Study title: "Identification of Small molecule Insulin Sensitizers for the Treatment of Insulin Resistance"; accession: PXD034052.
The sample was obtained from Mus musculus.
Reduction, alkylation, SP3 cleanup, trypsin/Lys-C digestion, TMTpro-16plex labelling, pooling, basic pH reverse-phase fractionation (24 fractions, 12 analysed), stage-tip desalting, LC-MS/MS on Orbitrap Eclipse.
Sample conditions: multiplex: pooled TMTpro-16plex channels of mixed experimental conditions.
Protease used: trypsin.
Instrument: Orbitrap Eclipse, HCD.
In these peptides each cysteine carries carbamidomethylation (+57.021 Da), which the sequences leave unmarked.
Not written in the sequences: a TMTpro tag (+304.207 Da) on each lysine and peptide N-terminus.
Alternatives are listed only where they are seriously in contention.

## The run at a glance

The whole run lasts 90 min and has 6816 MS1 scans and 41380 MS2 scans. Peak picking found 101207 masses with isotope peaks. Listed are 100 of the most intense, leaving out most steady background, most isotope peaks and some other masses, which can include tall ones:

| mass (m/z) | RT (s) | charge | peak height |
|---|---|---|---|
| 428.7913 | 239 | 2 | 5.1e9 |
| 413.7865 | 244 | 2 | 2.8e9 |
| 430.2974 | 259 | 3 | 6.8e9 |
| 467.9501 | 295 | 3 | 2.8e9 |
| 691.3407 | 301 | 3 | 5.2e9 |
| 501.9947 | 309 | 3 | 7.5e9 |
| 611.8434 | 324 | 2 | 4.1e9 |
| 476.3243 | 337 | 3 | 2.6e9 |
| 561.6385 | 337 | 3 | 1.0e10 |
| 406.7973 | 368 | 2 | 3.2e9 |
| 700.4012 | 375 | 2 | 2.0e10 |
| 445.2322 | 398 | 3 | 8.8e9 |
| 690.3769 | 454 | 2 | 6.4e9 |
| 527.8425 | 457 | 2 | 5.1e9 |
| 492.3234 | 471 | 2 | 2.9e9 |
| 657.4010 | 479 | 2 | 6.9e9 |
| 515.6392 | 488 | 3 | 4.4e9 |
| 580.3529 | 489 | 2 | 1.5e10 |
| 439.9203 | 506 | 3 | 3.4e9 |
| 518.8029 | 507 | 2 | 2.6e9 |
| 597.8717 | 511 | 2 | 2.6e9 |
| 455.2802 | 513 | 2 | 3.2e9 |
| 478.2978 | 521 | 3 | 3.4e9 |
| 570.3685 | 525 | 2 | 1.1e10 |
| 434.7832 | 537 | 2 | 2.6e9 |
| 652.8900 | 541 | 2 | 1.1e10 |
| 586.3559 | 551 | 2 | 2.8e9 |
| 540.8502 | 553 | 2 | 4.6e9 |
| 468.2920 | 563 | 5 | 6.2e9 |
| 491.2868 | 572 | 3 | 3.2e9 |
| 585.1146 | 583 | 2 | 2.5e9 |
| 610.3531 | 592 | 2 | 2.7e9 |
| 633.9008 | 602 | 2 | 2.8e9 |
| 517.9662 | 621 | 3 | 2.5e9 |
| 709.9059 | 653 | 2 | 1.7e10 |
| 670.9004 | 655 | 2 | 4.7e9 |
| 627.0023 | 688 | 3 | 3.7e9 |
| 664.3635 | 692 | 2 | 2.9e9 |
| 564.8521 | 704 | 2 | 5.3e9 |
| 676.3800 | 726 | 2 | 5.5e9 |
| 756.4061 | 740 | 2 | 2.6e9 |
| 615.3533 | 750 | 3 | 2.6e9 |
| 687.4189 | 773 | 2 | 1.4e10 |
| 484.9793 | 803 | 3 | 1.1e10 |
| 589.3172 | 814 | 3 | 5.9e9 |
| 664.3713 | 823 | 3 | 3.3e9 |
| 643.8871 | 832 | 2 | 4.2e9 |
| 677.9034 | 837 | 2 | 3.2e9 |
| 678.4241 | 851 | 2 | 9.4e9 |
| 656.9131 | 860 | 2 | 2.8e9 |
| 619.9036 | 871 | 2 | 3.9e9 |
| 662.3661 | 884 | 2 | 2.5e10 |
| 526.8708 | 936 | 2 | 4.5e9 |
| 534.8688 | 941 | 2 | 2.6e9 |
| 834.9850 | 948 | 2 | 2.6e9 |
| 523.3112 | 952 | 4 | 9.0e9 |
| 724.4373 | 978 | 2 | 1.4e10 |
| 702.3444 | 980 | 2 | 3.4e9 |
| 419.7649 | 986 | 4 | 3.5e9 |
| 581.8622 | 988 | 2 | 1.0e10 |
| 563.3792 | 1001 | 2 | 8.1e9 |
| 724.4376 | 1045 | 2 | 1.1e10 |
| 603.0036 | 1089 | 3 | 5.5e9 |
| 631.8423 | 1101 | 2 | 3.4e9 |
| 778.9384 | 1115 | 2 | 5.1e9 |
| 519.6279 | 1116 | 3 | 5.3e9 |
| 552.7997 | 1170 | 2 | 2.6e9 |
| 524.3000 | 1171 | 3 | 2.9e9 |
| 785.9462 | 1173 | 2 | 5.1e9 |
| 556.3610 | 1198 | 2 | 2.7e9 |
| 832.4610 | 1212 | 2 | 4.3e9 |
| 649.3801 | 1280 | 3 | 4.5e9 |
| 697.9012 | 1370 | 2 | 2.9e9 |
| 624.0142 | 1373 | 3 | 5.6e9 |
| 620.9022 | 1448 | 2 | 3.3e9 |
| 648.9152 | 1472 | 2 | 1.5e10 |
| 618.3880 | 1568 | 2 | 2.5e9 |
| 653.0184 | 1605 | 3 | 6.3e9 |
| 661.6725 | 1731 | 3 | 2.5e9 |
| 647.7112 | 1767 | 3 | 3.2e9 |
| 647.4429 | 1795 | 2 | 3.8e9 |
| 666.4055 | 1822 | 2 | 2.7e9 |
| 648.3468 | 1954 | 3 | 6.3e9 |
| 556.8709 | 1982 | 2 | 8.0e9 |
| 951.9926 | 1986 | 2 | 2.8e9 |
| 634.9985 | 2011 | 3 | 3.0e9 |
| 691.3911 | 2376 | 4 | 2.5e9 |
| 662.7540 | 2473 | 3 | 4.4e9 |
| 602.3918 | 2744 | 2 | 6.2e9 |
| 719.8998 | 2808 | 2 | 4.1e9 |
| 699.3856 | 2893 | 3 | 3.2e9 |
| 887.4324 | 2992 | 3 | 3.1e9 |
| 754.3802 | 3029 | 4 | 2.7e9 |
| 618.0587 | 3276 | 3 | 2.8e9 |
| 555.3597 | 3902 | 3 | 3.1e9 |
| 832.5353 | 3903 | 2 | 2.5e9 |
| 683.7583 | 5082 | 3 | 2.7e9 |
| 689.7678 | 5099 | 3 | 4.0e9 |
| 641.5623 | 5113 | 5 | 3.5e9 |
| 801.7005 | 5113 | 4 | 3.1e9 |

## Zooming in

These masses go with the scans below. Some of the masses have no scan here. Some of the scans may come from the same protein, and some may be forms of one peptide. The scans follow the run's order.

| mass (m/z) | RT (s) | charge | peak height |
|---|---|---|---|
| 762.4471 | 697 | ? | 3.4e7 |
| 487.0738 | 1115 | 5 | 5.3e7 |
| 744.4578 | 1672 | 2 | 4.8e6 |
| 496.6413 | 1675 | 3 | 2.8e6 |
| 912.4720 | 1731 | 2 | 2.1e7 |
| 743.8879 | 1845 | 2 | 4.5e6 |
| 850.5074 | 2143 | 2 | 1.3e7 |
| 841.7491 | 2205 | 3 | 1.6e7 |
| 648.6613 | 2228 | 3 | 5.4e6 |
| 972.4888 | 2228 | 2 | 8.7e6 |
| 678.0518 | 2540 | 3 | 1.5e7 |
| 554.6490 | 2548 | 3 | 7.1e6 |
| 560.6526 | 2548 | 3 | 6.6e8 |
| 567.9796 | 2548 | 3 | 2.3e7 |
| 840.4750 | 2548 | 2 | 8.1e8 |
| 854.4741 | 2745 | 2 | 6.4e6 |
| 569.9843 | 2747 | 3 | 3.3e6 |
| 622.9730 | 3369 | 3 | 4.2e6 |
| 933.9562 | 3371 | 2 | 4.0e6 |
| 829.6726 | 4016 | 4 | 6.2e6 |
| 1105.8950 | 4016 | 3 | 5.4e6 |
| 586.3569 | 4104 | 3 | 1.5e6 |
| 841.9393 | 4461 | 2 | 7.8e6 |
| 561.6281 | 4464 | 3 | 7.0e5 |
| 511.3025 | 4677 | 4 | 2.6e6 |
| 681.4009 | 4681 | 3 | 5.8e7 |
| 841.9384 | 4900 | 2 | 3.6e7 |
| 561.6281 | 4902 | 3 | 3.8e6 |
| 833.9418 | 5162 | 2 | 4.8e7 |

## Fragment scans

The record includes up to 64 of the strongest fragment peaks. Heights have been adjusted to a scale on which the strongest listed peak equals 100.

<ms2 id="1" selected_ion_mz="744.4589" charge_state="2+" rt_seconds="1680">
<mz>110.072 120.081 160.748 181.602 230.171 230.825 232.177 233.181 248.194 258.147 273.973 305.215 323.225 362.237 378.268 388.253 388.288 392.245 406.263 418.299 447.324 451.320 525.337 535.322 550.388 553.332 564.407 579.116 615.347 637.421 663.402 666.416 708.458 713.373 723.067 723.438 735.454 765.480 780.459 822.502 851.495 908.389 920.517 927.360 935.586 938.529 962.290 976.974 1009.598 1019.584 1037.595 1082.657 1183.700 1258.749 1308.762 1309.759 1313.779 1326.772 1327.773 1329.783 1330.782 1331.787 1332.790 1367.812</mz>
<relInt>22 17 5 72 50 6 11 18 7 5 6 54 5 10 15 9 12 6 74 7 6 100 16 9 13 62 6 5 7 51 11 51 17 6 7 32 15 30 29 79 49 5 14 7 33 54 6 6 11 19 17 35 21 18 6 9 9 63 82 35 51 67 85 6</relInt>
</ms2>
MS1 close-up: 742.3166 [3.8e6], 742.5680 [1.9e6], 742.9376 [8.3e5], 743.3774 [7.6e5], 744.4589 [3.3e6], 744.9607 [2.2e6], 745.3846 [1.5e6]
Peptide: TFLGGASVK
Probability correct: 0.99
Alternatives: none found
Matched peaks: 120.081: imm F; 258.147: int. ASV; 305.215: whole tag; 378.268: a1; 406.263: b1; 451.320: y1; 525.337: a2; 535.322: b2-18; 550.388: y2; 553.332: b2; 637.421: y3; 666.416: b3; 708.458: y4; 723.438: b4; 735.454: parent-18(2+); 765.480: y5; 780.459: b5; 822.502: y6; 851.495: b6; 920.517: b7-18; 935.586: y7; 938.529: b7; 1009.598: a8; 1019.584: b8-18; 1037.595: b8; 1082.657: y8

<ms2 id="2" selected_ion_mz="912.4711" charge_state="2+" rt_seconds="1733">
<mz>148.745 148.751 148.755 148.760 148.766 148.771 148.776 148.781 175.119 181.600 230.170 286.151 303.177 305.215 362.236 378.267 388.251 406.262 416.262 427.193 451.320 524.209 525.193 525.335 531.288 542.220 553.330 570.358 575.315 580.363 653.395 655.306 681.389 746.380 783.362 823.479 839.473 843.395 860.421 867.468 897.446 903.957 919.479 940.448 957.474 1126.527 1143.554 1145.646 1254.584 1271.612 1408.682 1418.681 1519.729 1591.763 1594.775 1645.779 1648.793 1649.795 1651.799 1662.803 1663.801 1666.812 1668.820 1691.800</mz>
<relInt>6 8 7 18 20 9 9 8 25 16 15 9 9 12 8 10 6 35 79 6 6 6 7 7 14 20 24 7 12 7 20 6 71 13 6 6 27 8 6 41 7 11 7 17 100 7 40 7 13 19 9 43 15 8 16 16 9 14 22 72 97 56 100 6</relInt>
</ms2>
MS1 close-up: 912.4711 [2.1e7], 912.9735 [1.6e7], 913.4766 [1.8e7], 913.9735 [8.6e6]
Peptide: TFQWPNSQDIQR
Probability correct: 0.99
Alternatives: none found
Matched peaks: 175.119: y1; 286.151: y2-17; 303.177: y2; 305.215: whole tag; 378.267: a1; 406.262: b1; 416.262: y3; 427.193: int. PNSQ; 525.335: a2; 531.288: y4; 542.220: int. PNSQD; 553.330: b2; 653.395: a3; 655.306: int. PNSQDI; 681.389: b3; 746.380: y6; 839.473: a4; 843.395: y7-17; 860.421: y7; 867.468: b4; 903.957: parent-17(2+); 940.448: y8-17; 957.474: y8; 1126.527: y9-17; 1143.554: y9; 1254.584: y10-17; 1271.612: y10; 1408.682: b9; 1418.681: y11

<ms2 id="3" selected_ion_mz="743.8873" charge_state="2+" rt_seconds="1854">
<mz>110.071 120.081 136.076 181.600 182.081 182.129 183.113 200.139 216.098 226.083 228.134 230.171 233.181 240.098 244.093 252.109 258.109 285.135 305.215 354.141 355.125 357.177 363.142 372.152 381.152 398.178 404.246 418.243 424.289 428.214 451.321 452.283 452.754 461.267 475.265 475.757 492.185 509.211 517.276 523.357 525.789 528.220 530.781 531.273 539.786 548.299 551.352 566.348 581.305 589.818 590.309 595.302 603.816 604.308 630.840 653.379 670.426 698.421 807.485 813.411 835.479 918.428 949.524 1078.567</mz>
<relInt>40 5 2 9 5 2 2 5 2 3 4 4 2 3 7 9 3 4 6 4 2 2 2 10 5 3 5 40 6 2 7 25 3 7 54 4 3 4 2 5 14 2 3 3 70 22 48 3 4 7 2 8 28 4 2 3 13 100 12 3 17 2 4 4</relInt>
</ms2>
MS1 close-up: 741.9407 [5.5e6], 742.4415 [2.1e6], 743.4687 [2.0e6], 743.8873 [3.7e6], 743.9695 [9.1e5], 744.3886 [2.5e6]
Peptide: FVFHNEQVY
Probability correct: 0.99
Alternatives: none found
Matched peaks: 110.071: imm H; 120.081: imm F; 136.076: imm Y; 182.081: y1; 200.139: int. QV-28; 216.098: int. NE-28; 226.083: int. NE-18; 228.134: int. QV; 240.098: int. EQ-18; 244.093: int. NE; 252.109: int. HN; 258.109: int. EQ; 285.135: int. FH; 305.215: whole tag; 354.141: int. NEQ-18; 357.177: int. EQV; 363.142: int. HNE-18; 372.152: int. NEQ; 381.152: int. HNE; 418.243: b4(2+); 424.289: a1; 452.283: b1; 475.265: b5(2+); 509.211: int. HNEQ; 523.357: a2; 528.220: int. FHNE; 530.781: b6-18(2+); 531.273: b6-17(2+); 539.786: b6(2+); 551.352: b2; 595.302: b7-17(2+); 603.816: b7(2+); 670.426: a3; 698.421: b3; 807.485: a4; 835.479: b4; 949.524: b5; 1078.567: b6

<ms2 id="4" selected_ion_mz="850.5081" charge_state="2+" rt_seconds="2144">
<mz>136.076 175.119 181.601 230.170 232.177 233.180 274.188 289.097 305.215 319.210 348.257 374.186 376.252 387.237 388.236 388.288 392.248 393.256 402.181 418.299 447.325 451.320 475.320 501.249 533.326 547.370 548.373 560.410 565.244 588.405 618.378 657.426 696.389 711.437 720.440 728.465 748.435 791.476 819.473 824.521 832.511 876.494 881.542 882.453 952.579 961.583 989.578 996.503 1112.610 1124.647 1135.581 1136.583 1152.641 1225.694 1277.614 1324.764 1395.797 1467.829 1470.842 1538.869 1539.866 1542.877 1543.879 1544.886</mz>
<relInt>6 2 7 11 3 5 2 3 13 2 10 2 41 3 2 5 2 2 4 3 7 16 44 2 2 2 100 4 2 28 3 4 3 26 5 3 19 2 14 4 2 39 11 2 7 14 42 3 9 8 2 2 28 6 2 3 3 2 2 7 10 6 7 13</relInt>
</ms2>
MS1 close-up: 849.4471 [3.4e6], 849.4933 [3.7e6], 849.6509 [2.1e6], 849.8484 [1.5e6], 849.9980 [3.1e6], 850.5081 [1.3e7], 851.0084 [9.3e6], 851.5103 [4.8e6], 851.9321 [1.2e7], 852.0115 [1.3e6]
Peptide: AVICAGLYPK
Probability correct: 0.99
Alternatives: none found
Matched peaks: 136.076: imm Y; 289.097: int. CAG; 305.215: whole tag; 348.257: a1; 376.252: b1; 402.181: int. ICAG; 447.325: a2; 451.320: y1; 475.320: b2; 548.373: y2; 560.410: a3; 588.405: b3; 711.437: y3; 720.440: a4; 748.435: b4; 791.476: a5; 819.473: b5; 824.521: y4; 876.494: b6; 881.542: y5; 952.579: y6; 961.583: a7; 989.578: b7; 1112.610: y7; 1124.647: a8; 1152.641: b8; 1225.694: y8; 1324.764: y9

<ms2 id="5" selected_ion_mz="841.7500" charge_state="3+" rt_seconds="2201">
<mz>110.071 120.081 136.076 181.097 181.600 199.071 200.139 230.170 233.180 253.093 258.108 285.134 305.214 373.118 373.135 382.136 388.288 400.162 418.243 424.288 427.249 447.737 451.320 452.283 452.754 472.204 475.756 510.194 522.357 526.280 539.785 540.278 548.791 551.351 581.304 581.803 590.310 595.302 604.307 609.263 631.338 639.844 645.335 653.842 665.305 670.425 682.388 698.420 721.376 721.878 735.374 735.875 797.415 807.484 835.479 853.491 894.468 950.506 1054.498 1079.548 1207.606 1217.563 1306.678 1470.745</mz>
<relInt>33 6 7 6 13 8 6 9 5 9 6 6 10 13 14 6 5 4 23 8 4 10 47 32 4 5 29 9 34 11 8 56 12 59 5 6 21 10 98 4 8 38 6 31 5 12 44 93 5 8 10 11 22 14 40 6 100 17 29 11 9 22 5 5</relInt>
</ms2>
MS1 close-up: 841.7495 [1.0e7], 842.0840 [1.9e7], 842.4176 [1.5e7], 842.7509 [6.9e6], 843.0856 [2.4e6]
Against scan 3, the neutral mass is about 1036.47 Da heavier. The peaks in common include that scan's b1, b2, b3, b4 and b4(2+).
Peptide: FVFHN(+0.98)EQVYCPDCAK
Probability correct: 0.99
Alternatives: none found
Matched peaks: 110.071: imm H; 120.081: imm F; 136.076: imm Y; 253.093: int. HN(+0.98); 258.108: int. EQ; 285.134: int. FH; 305.214: whole tag; 373.118: int. CPD; 373.135: int. N(+0.98)EQ; 382.136: int. HN(+0.98)E; 400.162: int. FHN(+0.98); 418.243: b4(2+); 424.288: a1; 447.737: y5(2+); 451.320: y1; 452.283: b1; 472.204: int. N(+0.98)EQV; 475.756: b5(2+); 510.194: int. HN(+0.98)EQ; 522.357: y2; 540.278: b6(2+); 551.351: b2; 595.302: b7-18(2+); 604.307: b7(2+); 645.335: b8-17(2+); 653.842: b8(2+); 670.425: a3; 682.388: y3; 698.420: b3; 735.374: b9(2+); 735.875: b9(2+) isotope; 797.415: y4; 807.484: a4; 835.479: b4; 894.468: y5; 950.506: b5; 1054.498: y6; 1079.548: b6; 1207.606: b7; 1217.563: y7; 1306.678: b8

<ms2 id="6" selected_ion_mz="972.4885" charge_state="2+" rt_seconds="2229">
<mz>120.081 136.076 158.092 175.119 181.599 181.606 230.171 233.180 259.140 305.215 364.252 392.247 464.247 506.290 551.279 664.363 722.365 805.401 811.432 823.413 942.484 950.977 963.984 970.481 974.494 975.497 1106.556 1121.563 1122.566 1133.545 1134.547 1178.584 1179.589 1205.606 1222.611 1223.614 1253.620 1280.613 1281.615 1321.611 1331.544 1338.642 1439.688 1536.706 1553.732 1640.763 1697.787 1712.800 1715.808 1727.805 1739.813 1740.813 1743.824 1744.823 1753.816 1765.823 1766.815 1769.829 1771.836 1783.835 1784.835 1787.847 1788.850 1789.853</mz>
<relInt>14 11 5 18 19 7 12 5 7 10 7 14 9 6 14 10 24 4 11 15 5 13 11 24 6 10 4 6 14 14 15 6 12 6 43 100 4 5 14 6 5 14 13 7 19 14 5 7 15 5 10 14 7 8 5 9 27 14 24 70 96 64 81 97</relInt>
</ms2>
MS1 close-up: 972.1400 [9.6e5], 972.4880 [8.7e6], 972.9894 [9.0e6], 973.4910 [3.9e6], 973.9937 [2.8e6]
Peptide: SNTDTFYFISSTTR
Probability correct: 0.99
Alternatives: none found
Matched peaks: 120.081: imm F; 136.076: imm Y; 158.092: y1-17; 175.119: y1; 259.140: y2-17; 305.215: whole tag; 364.252: a1; 392.247: b1; 464.247: y4; 506.290: b2; 551.279: y5; 664.363: y6; 722.365: b4; 805.401: b5-18; 811.432: y7; 823.413: b5; 942.484: a6; 970.481: b6; 974.494: y8; 1121.563: y9; 1133.545: b7; 1134.547: b7 isotope; 1222.611: y10; 1280.613: b8

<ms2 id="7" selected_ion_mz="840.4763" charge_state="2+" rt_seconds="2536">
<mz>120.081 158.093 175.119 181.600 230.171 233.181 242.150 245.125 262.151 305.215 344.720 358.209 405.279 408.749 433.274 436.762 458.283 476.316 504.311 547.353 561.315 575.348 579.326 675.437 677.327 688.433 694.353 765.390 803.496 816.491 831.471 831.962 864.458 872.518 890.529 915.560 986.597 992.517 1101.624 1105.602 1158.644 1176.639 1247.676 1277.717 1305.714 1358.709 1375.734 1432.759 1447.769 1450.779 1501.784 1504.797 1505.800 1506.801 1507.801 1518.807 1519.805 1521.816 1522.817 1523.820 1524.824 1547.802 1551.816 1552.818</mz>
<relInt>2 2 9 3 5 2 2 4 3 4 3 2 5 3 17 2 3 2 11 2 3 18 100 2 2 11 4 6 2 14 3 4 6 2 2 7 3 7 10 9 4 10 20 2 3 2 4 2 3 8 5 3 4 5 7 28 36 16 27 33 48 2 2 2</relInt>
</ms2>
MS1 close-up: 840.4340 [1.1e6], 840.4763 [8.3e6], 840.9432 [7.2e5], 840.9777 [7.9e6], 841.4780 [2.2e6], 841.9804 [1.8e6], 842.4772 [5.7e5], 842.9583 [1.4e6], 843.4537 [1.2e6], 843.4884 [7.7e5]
Peptide: QAALQVADGFISR
Probability correct: 0.99
Alternatives: none found
Matched peaks: 120.081: imm F; 158.093: y1-17; 175.119: y1; 242.150: int. LQ; 245.125: y2-17; 262.151: y2; 305.215: whole tag; 358.209: y3-17; 405.279: a1; 433.274: b1; 476.316: a2; 504.311: b2; 547.353: a3; 561.315: y5-18; 575.348: b3; 579.326: y5; 677.327: y6-17; 688.433: b4; 694.353: y6; 765.390: y7; 816.491: b5; 831.471: parent-18(2+); 831.962: parent-17(2+); 864.458: y8; 915.560: b6; 986.597: b7; 992.517: y9; 1101.624: b8; 1105.602: y10; 1158.644: b9; 1176.639: y11; 1247.676: y12; 1277.717: a10; 1305.714: b10

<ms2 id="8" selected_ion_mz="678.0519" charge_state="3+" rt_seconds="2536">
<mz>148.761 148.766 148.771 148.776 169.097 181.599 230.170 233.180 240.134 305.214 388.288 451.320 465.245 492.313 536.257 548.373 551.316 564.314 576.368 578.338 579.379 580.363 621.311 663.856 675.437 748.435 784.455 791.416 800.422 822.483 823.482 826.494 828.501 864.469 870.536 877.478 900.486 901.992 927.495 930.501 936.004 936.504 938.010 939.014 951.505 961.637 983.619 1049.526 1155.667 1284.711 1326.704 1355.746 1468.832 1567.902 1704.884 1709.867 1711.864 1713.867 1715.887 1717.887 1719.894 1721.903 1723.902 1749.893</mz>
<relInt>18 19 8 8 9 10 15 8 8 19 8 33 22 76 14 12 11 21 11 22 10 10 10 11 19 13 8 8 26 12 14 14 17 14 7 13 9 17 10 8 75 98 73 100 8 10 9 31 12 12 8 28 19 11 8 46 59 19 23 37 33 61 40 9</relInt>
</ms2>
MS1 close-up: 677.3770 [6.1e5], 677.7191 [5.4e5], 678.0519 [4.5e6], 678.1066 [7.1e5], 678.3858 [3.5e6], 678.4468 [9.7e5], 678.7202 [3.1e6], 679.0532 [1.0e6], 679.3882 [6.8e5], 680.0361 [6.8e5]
Peptide: unidentified

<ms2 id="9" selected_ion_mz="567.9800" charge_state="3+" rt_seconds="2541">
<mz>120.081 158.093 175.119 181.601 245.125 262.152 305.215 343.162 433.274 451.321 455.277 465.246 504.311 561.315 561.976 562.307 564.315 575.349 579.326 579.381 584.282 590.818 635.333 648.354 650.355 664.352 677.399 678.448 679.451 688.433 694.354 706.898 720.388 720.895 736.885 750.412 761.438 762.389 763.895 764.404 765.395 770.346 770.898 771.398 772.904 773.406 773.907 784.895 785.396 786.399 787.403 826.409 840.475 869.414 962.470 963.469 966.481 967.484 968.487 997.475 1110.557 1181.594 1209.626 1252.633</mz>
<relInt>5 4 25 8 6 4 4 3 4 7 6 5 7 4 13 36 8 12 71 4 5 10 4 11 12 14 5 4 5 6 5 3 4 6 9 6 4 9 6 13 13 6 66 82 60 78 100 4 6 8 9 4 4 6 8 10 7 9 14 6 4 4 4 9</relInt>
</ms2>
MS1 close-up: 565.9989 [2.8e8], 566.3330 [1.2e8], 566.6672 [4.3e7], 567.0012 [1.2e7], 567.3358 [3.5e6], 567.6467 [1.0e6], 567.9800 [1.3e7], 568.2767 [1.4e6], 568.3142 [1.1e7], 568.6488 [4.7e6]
Peptide: no reliable match

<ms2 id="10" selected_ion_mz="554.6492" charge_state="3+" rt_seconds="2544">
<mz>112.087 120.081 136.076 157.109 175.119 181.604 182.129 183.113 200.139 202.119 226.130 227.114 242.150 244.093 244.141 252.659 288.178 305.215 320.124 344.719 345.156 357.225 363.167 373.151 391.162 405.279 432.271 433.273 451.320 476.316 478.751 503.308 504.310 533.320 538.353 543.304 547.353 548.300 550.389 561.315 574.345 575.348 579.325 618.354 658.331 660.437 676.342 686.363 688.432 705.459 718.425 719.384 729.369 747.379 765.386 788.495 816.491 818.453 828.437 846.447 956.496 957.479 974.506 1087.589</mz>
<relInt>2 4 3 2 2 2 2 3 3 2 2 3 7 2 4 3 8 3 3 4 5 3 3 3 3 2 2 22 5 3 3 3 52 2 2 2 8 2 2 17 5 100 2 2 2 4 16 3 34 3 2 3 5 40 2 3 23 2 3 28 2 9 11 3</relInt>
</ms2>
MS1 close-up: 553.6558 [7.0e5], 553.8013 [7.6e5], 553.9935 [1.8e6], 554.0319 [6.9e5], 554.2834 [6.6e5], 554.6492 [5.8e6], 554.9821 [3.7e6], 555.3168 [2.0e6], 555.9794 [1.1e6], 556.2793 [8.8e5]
Peptide: none found

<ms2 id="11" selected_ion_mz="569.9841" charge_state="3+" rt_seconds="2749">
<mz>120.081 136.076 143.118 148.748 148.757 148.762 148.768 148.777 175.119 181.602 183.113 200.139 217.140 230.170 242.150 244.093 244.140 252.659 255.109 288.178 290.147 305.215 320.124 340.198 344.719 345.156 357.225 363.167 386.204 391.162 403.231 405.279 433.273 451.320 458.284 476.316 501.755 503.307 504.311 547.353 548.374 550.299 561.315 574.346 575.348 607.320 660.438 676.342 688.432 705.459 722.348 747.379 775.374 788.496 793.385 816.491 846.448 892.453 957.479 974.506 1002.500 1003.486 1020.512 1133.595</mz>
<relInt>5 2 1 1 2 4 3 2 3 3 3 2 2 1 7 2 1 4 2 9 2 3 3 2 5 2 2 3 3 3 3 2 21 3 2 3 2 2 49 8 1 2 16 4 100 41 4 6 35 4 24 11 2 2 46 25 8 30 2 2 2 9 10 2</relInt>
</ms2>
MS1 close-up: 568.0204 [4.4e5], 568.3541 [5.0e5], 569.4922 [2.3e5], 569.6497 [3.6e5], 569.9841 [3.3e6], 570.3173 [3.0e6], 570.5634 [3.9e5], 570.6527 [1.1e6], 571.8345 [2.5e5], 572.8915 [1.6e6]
Against scan 7, the neutral mass is about 27.99 Da heavier. The peaks in common include scan 7's b1, b2, b3, b4, b5 and y1. Shifted by that mass: scan 7's y2 to 290.147, y5 to 607.320, y6 to 722.348, y7 to 793.385, y8 to 892.453.
Peptide: QAALQVADGFIS(+27.99)R
Probability correct: 0.90
Alternatives: none found
Matched peaks: 120.081: imm F; 175.119: y1; 242.150: int. LQ; 244.093: int. ADG; 290.147: y2; 305.215: whole tag; 320.124: int. DGF; 386.204: y3-17; 391.162: int. ADGF; 403.231: y3; 405.279: a1; 433.273: b1; 476.316: a2; 501.755: y9-18(2+); 504.311: b2; 547.353: a3; 550.299: y4; 575.348: b3; 607.320: y5; 660.438: a4; 688.432: b4; 722.348: y6; 775.374: y7-18; 788.496: a5; 793.385: y7; 816.491: b5; 892.453: y8; 1002.500: y9-18; 1003.486: y9-17; 1020.512: y9; 1133.595: y10

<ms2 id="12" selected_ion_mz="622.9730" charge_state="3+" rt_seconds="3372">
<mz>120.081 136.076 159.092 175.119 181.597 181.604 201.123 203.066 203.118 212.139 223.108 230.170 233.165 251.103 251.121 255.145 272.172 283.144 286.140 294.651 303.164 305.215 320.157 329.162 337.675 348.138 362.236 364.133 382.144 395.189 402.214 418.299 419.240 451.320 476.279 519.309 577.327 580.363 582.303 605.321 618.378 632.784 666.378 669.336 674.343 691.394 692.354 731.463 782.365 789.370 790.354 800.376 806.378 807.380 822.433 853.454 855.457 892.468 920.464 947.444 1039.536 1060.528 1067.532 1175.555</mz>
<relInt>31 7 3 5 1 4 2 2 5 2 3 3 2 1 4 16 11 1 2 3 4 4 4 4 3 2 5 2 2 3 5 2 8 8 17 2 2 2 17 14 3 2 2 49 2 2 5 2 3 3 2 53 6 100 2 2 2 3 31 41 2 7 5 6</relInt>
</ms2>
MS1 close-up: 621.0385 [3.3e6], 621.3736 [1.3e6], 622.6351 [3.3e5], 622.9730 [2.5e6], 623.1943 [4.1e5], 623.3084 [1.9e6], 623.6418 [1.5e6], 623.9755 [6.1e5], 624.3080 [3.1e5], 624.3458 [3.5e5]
Peptide: GNESDLFMSYFPR
Probability correct: 0.99
Alternatives: none found
Matched peaks: 120.081: imm F; 136.076: imm Y; 175.119: y1; 203.066: int. SD; 223.108: int. SY-28; 251.103: int. SY; 255.145: y2-17; 272.172: y2; 283.144: y4-17(2+); 305.215: whole tag; 362.236: b1; 364.133: int. MSY-18; 382.144: int. MSY; 402.214: y3-17; 419.240: y3; 476.279: b2; 577.327: a3; 582.303: y4; 605.321: b3; 669.336: y5; 674.343: b4-18; 692.354: b4; 782.365: y6-18; 789.370: b5-18; 790.354: b5-17; 800.376: y6; 807.380: b5; 892.468: a6; 920.464: b6; 947.444: y7; 1039.536: a7; 1060.528: y8; 1067.532: b7; 1175.555: y9

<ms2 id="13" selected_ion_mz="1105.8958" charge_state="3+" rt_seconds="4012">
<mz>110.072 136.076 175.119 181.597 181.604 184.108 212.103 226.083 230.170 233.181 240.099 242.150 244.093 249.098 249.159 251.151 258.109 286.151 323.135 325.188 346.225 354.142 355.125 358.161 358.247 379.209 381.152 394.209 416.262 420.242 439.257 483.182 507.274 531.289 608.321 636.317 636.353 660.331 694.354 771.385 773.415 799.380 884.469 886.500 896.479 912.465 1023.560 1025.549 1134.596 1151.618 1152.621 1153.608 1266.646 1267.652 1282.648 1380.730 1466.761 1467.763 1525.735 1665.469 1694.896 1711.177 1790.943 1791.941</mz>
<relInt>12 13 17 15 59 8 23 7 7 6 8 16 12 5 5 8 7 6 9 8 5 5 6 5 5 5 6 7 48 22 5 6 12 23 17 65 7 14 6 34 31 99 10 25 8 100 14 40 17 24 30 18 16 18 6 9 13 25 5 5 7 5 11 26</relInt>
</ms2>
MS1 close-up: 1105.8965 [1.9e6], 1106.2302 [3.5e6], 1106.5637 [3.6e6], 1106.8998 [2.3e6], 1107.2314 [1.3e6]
Peptide: DSEYLLQENEPNLSLDQHLLEDLQR
Probability correct: 0.99
Alternatives: none found
Matched peaks: 110.072: imm H; 136.076: imm Y; 175.119: y1; 184.108: int. PN-28; 212.103: int. PN; 226.083: int. EN-18; 240.099: int. QE-18; 242.150: int. LQ; 244.093: int. EN; 251.151: int. HL; 258.109: int. QE; 286.151: y2-17; 325.188: int. PNL; 358.161: int. LED; 379.209: int. QHL; 381.152: int. DQH; 416.262: y3; 420.242: b1; 507.274: b2; 531.289: y4; 608.321: a3; 636.317: b3; 660.331: y5; 771.385: a4; 773.415: y6; 799.380: b4; 884.469: a5; 886.500: y7; 912.465: b5; 1023.560: y8; 1025.549: b6; 1134.596: y9-17; 1151.618: y9; 1152.621: y9 isotope; 1153.608: b7; 1266.646: y10; 1267.652: y10 isotope; 1282.648: b8; 1466.761: y12; 1525.735: b10; 1790.943: y15

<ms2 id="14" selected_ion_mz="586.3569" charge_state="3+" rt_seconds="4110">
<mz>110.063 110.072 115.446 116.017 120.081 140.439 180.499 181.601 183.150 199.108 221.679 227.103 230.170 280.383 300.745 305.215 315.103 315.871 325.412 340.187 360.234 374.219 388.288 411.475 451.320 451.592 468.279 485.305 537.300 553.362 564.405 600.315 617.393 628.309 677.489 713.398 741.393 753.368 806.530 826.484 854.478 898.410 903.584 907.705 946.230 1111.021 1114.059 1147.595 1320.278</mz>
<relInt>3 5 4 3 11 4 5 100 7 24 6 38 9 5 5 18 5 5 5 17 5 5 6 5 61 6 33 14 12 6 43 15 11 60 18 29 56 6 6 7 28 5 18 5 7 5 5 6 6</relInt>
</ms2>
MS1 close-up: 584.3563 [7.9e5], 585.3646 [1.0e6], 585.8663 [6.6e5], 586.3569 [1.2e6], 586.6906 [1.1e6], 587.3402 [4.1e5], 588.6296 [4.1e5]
Peptide: YCLLPEILK
Probability correct: 0.99
Alternatives: none found
Matched peaks: 199.108: int. PE-28; 227.103: int. PE; 305.215: whole tag; 340.187: int. LPE; 451.320: y1; 468.279: b1; 564.405: y2; 600.315: a2; 628.309: b2; 677.489: y3; 713.398: a3; 741.393: b3; 806.530: y4; 826.484: a4; 854.478: b4; 903.584: y5

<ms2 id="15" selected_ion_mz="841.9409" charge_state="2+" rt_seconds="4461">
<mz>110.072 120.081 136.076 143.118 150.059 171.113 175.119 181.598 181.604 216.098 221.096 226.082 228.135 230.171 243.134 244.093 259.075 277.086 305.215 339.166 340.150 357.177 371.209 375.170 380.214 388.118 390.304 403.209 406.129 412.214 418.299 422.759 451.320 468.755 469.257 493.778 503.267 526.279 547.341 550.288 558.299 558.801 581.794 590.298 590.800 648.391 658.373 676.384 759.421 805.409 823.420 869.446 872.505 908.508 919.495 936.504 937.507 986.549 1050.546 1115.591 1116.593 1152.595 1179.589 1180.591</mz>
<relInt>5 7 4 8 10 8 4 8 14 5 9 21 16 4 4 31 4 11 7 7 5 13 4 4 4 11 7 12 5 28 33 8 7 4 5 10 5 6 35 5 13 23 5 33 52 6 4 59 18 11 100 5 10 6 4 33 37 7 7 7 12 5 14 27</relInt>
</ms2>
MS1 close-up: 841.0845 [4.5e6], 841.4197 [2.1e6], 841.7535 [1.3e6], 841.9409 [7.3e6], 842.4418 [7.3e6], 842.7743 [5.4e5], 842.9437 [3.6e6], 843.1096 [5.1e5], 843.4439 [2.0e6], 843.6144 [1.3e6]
Peptide: LEEM(+15.99)INELAVAM
Probability correct: 0.99
Alternatives: none found
Matched peaks: 150.059: y1; 221.096: y2; 305.215: whole tag; 339.166: int. INE-18; 357.177: int. INE; 375.170: int. M(+15.99)IN; 388.118: int. EEM(+15.99)-18; 390.304: a1; 406.129: int. EEM(+15.99); 418.299: b1; 547.341: b2; 648.391: a3; 658.373: b3-18; 676.384: b3; 759.421: b4-64; 805.409: b4-18; 823.420: b4; 872.505: b5-64; 908.508: a5; 936.504: b5; 937.507: b5 isotope; 986.549: b6-64; 1050.546: b6; 1115.591: b7-64; 1179.589: b7

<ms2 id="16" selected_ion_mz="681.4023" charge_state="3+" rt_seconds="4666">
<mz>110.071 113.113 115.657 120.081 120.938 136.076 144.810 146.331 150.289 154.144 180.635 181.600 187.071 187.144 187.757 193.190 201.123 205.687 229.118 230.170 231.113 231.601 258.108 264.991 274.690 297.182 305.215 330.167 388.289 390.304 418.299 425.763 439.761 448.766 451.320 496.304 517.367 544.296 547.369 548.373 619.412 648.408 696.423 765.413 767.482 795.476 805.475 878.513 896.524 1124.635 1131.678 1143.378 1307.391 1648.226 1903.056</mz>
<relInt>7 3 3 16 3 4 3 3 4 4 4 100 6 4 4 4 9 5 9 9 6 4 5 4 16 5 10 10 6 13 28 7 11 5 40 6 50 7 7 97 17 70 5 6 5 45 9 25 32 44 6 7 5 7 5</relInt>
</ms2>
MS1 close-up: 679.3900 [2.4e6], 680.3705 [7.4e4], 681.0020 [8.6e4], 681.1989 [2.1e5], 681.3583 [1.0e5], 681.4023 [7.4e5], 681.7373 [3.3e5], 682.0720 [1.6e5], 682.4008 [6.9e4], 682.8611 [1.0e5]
Peptide: IVMFTIDIGEAPK
Probability correct: 0.99
Alternatives: none found
Matched peaks: 120.081: imm F; 187.071: int. GE; 201.123: int. ID-28; 229.118: int. ID; 258.108: int. GEA; 274.690: y2(2+); 305.215: whole tag; 330.167: int. TID; 390.304: a1; 418.299: b1; 451.320: y1; 517.367: b2; 548.373: y2; 619.412: y3; 648.408: b3; 767.482: a4; 795.476: b4; 805.475: y5; 878.513: b5-18; 896.524: b5; 1124.635: b7

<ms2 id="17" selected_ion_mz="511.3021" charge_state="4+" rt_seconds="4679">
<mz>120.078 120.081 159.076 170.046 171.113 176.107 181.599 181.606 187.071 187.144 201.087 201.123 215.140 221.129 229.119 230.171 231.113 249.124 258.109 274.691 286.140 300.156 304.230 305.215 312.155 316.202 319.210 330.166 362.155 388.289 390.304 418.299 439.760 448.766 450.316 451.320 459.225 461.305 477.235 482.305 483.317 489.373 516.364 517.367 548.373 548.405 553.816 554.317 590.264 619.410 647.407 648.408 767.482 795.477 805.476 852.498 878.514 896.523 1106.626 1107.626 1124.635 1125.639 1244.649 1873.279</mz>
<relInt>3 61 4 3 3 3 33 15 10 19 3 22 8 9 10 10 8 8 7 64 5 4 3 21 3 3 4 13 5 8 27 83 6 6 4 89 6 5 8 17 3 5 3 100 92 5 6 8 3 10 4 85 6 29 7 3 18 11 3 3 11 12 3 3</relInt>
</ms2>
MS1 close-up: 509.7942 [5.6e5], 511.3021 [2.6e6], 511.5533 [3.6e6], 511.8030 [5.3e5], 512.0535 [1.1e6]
The same neutral mass as scan 16, in a different charge state and at about the same time. Shared peaks include scan 16's b4, b5, b7, y1, y2, y2(2+), y3 and y5.
Peptide: IVMFTIDIGEAPK
Probability correct: 0.99
Alternatives: none found
Matched peaks: 120.081: imm F; 159.076: int. GE-28; 171.113: int. IG; 187.071: int. GE; 187.144: int. TI-28; 201.087: int. EA; 201.123: int. ID-28; 215.140: int. TI; 221.129: int. FT-28; 229.119: int. ID; 231.113: int. FT-18; 249.124: int. FT; 258.109: int. GEA; 274.691: y2(2+); 286.140: int. DIG; 300.156: int. IGE; 305.215: whole tag; 312.155: int. TID-18; 330.166: int. TID; 390.304: a1; 418.299: b1; 451.320: y1; 477.235: int. FTID; 489.373: a2; 517.367: b2; 548.373: y2; 619.410: y3; 648.408: b3; 767.482: a4; 795.477: b4; 805.476: y5; 878.514: b5-18; 896.523: b5; 1106.626: b7-18; 1107.626: b7-18 isotope; 1124.635: b7; 1125.639: b7 isotope

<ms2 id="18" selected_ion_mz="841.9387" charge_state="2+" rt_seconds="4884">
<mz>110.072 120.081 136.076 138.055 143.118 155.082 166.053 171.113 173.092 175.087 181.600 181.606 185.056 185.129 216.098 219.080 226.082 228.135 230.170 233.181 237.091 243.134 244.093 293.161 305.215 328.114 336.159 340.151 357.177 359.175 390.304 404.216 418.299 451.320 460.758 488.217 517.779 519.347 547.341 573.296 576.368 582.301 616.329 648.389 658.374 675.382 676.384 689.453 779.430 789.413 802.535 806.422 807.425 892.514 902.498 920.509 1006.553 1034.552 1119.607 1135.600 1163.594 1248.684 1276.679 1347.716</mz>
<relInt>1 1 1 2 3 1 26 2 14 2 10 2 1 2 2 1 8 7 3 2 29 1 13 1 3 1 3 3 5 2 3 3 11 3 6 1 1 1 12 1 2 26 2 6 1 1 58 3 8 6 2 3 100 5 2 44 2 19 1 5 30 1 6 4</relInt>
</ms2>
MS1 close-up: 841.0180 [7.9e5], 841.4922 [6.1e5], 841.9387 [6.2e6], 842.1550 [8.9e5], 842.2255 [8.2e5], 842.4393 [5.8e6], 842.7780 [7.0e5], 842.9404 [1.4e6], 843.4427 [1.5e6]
The same precursor as scan 15, but 7 min later. A modification may sit on another residue here, which would move the fragments between the two sites. Shared peaks include that scan's b1, b2 and b3.
Peptide: LEEMINELAVAM(+15.99)
Probability correct: 0.99
Alternatives: none found
Matched peaks: 143.118: int. AV-28; 166.053: y1; 171.113: int. AV; 173.092: y2-64; 185.129: int. LA; 216.098: int. NE-28; 219.080: y2-18; 226.082: int. NE-18; 228.135: int. IN; 237.091: y2; 243.134: int. EL; 244.093: int. NE; 305.215: whole tag; 336.159: y3; 357.177: int. INE; 359.175: int. MIN; 390.304: a1; 418.299: b1; 488.217: int. EMIN; 519.347: a2; 547.341: b2; 648.389: a3; 658.374: b3-18; 676.384: b3; 779.430: a4; 789.413: b4-18; 807.425: b4; 892.514: a5; 902.498: b5-18; 920.509: b5; 1006.553: a6; 1034.552: b6; 1135.600: a7; 1163.594: b7; 1248.684: a8; 1276.679: b8; 1347.716: b9

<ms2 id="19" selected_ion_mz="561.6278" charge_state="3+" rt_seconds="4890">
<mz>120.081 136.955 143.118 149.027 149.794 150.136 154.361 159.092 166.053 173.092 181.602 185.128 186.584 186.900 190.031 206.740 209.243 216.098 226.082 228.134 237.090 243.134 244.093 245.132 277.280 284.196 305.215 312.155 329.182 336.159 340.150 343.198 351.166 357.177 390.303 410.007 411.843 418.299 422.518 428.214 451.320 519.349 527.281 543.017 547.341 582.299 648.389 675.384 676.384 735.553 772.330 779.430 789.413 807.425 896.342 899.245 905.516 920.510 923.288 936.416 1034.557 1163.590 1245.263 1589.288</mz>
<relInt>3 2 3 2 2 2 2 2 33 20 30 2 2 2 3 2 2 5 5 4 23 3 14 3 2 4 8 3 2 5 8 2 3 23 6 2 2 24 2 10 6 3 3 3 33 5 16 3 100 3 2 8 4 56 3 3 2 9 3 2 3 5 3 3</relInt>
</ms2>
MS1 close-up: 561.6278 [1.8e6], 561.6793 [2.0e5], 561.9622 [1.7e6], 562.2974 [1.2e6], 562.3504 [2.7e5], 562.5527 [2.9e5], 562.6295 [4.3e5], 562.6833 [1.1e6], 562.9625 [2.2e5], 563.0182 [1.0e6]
The same neutral mass as scan 18, in a different charge state and at about the same time. The peaks in common include scan 18's b3, b4, b5, b6, b7, y1, y2 and y3.
Peptide: LEEMINELAVAM(+15.99)
Probability correct: 0.99
Alternatives: none found
Matched peaks: 166.053: y1; 173.092: y2-64; 185.128: int. LA; 216.098: int. NE-28; 226.082: int. NE-18; 228.134: int. IN; 237.090: y2; 243.134: int. EL; 244.093: int. NE; 245.132: int. MI; 284.196: int. LAV; 305.215: whole tag; 336.159: y3; 343.198: y4-64; 357.177: int. INE; 390.303: a1; 418.299: b1; 428.214: int. NELA; 519.349: a2; 547.341: b2; 648.389: a3; 676.384: b3; 779.430: a4; 789.413: b4-18; 807.425: b4; 920.510: b5; 1034.557: b6; 1163.590: b7

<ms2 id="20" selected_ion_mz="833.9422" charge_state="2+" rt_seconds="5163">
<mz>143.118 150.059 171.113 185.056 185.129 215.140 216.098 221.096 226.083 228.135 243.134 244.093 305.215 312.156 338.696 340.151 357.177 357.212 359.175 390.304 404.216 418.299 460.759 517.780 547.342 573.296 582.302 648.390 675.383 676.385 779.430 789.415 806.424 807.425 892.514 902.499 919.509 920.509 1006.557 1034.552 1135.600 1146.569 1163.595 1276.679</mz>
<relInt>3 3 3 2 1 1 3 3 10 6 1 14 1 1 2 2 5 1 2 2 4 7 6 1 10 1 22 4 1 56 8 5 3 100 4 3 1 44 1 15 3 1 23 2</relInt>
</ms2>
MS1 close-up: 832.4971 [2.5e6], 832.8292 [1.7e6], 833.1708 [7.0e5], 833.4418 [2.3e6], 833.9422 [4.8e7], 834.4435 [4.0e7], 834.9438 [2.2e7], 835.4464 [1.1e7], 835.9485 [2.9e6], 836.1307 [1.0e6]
Compared with scan 19, this peptide measures about 15.99 Da lighter. Recurring here: scan 19's b1, b2, b3, b4, b5, b6 and b7. Shifted by that mass: that scan's y1 to 150.059, y2 to 221.096.
Peptide: LEEMINELAVAM
Probability correct: 0.99
Alternatives: none found
Matched peaks: 143.118: int. AV-28; 150.059: y1; 171.113: int. AV; 185.129: int. LA; 215.140: int. EL-28; 216.098: int. NE-28; 221.096: y2; 226.083: int. NE-18; 228.135: int. IN; 243.134: int. EL; 244.093: int. NE; 305.215: whole tag; 357.177: int. INE; 359.175: int. MIN; 390.304: a1; 418.299: b1; 547.342: b2; 648.390: a3; 676.385: b3; 779.430: a4; 789.415: b4-18; 807.425: b4; 892.514: a5; 902.499: b5-18; 920.509: b5; 1006.557: a6; 1034.552: b6; 1135.600: a7; 1146.569: b7-17; 1163.595: b7; 1276.679: b8

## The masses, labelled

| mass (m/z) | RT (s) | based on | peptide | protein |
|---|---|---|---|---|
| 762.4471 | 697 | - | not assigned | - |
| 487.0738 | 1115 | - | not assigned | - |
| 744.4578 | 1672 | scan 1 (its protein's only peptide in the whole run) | TFLGGASVK | Msln (rests on one peptide) |
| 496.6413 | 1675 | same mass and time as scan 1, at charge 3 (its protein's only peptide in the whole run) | TFLGGASVK | Msln (rests on one peptide) |
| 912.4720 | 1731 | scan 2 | TFQWPNSQDIQR | Alg10b |
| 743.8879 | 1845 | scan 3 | FVFHNEQVY | Fhl1 |
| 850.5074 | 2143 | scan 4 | AVICAGLYPK | Dhx36 |
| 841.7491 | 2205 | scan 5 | FVFHN(+0.98)EQVYCPDCAK | Fhl1 |
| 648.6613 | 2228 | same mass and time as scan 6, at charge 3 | SNTDTFYFISSTTR | Afg2a |
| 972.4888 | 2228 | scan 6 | SNTDTFYFISSTTR | Afg2a |
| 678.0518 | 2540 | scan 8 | not assigned | - |
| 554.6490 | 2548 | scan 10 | not assigned | - |
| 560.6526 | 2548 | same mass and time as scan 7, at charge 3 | QAALQVADGFISR | Capg |
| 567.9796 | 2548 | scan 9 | not assigned | - |
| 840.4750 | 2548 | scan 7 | QAALQVADGFISR | Capg |
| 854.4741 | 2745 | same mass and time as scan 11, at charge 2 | QAALQVADGFIS(+27.99)R | Capg |
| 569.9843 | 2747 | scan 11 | QAALQVADGFIS(+27.99)R | Capg |
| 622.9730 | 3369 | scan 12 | GNESDLFMSYFPR | Capg |
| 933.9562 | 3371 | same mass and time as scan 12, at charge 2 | GNESDLFMSYFPR | Capg |
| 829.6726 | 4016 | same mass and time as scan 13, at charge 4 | DSEYLLQENEPNLSLDQHLLEDLQR | Dhx36 |
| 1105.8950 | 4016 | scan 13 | DSEYLLQENEPNLSLDQHLLEDLQR | Dhx36 |
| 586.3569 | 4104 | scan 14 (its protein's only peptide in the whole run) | YCLLPEILK | Phyh (rests on one peptide) |
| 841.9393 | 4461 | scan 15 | LEEM(+15.99)INELAVAM | Tmed2 |
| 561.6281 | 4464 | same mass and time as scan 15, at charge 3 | LEEM(+15.99)INELAVAM | Tmed2 |
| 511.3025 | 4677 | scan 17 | IVMFTIDIGEAPK | Tmed2 |
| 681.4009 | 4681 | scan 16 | IVMFTIDIGEAPK | Tmed2 |
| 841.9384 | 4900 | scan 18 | LEEMINELAVAM(+15.99) | Tmed2 |
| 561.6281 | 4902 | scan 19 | LEEMINELAVAM(+15.99) | Tmed2 |
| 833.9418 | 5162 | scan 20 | LEEMINELAVAM | Tmed2 |

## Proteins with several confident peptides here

- Scans 3 and 5: 2 peptides of Four and a half LIM domains protein 1 (Fhl1, P97447). These scans cover residues 264-278 of its 280 residues.
- Scans 4 and 13: 2 peptides of ATP-dependent DNA/RNA helicase DHX36 (Dhx36, Q8VHK9). These scans cover residues 159-183 and 826-835 of its 1001 residues.
- Scans 7, 11 and 12: 2 peptides of Macrophage-capping protein (Capg, P24452). These scans cover residues 100-112 and 311-323 of its 352 residues.
- Scans 15, 16, 17, 18, 19 and 20: 2 peptides of Transmembrane emp24 domain-containing protein 2 (Tmed2, Q9R0Q3). These scans cover residues 105-117 and 130-141 of its 201 residues.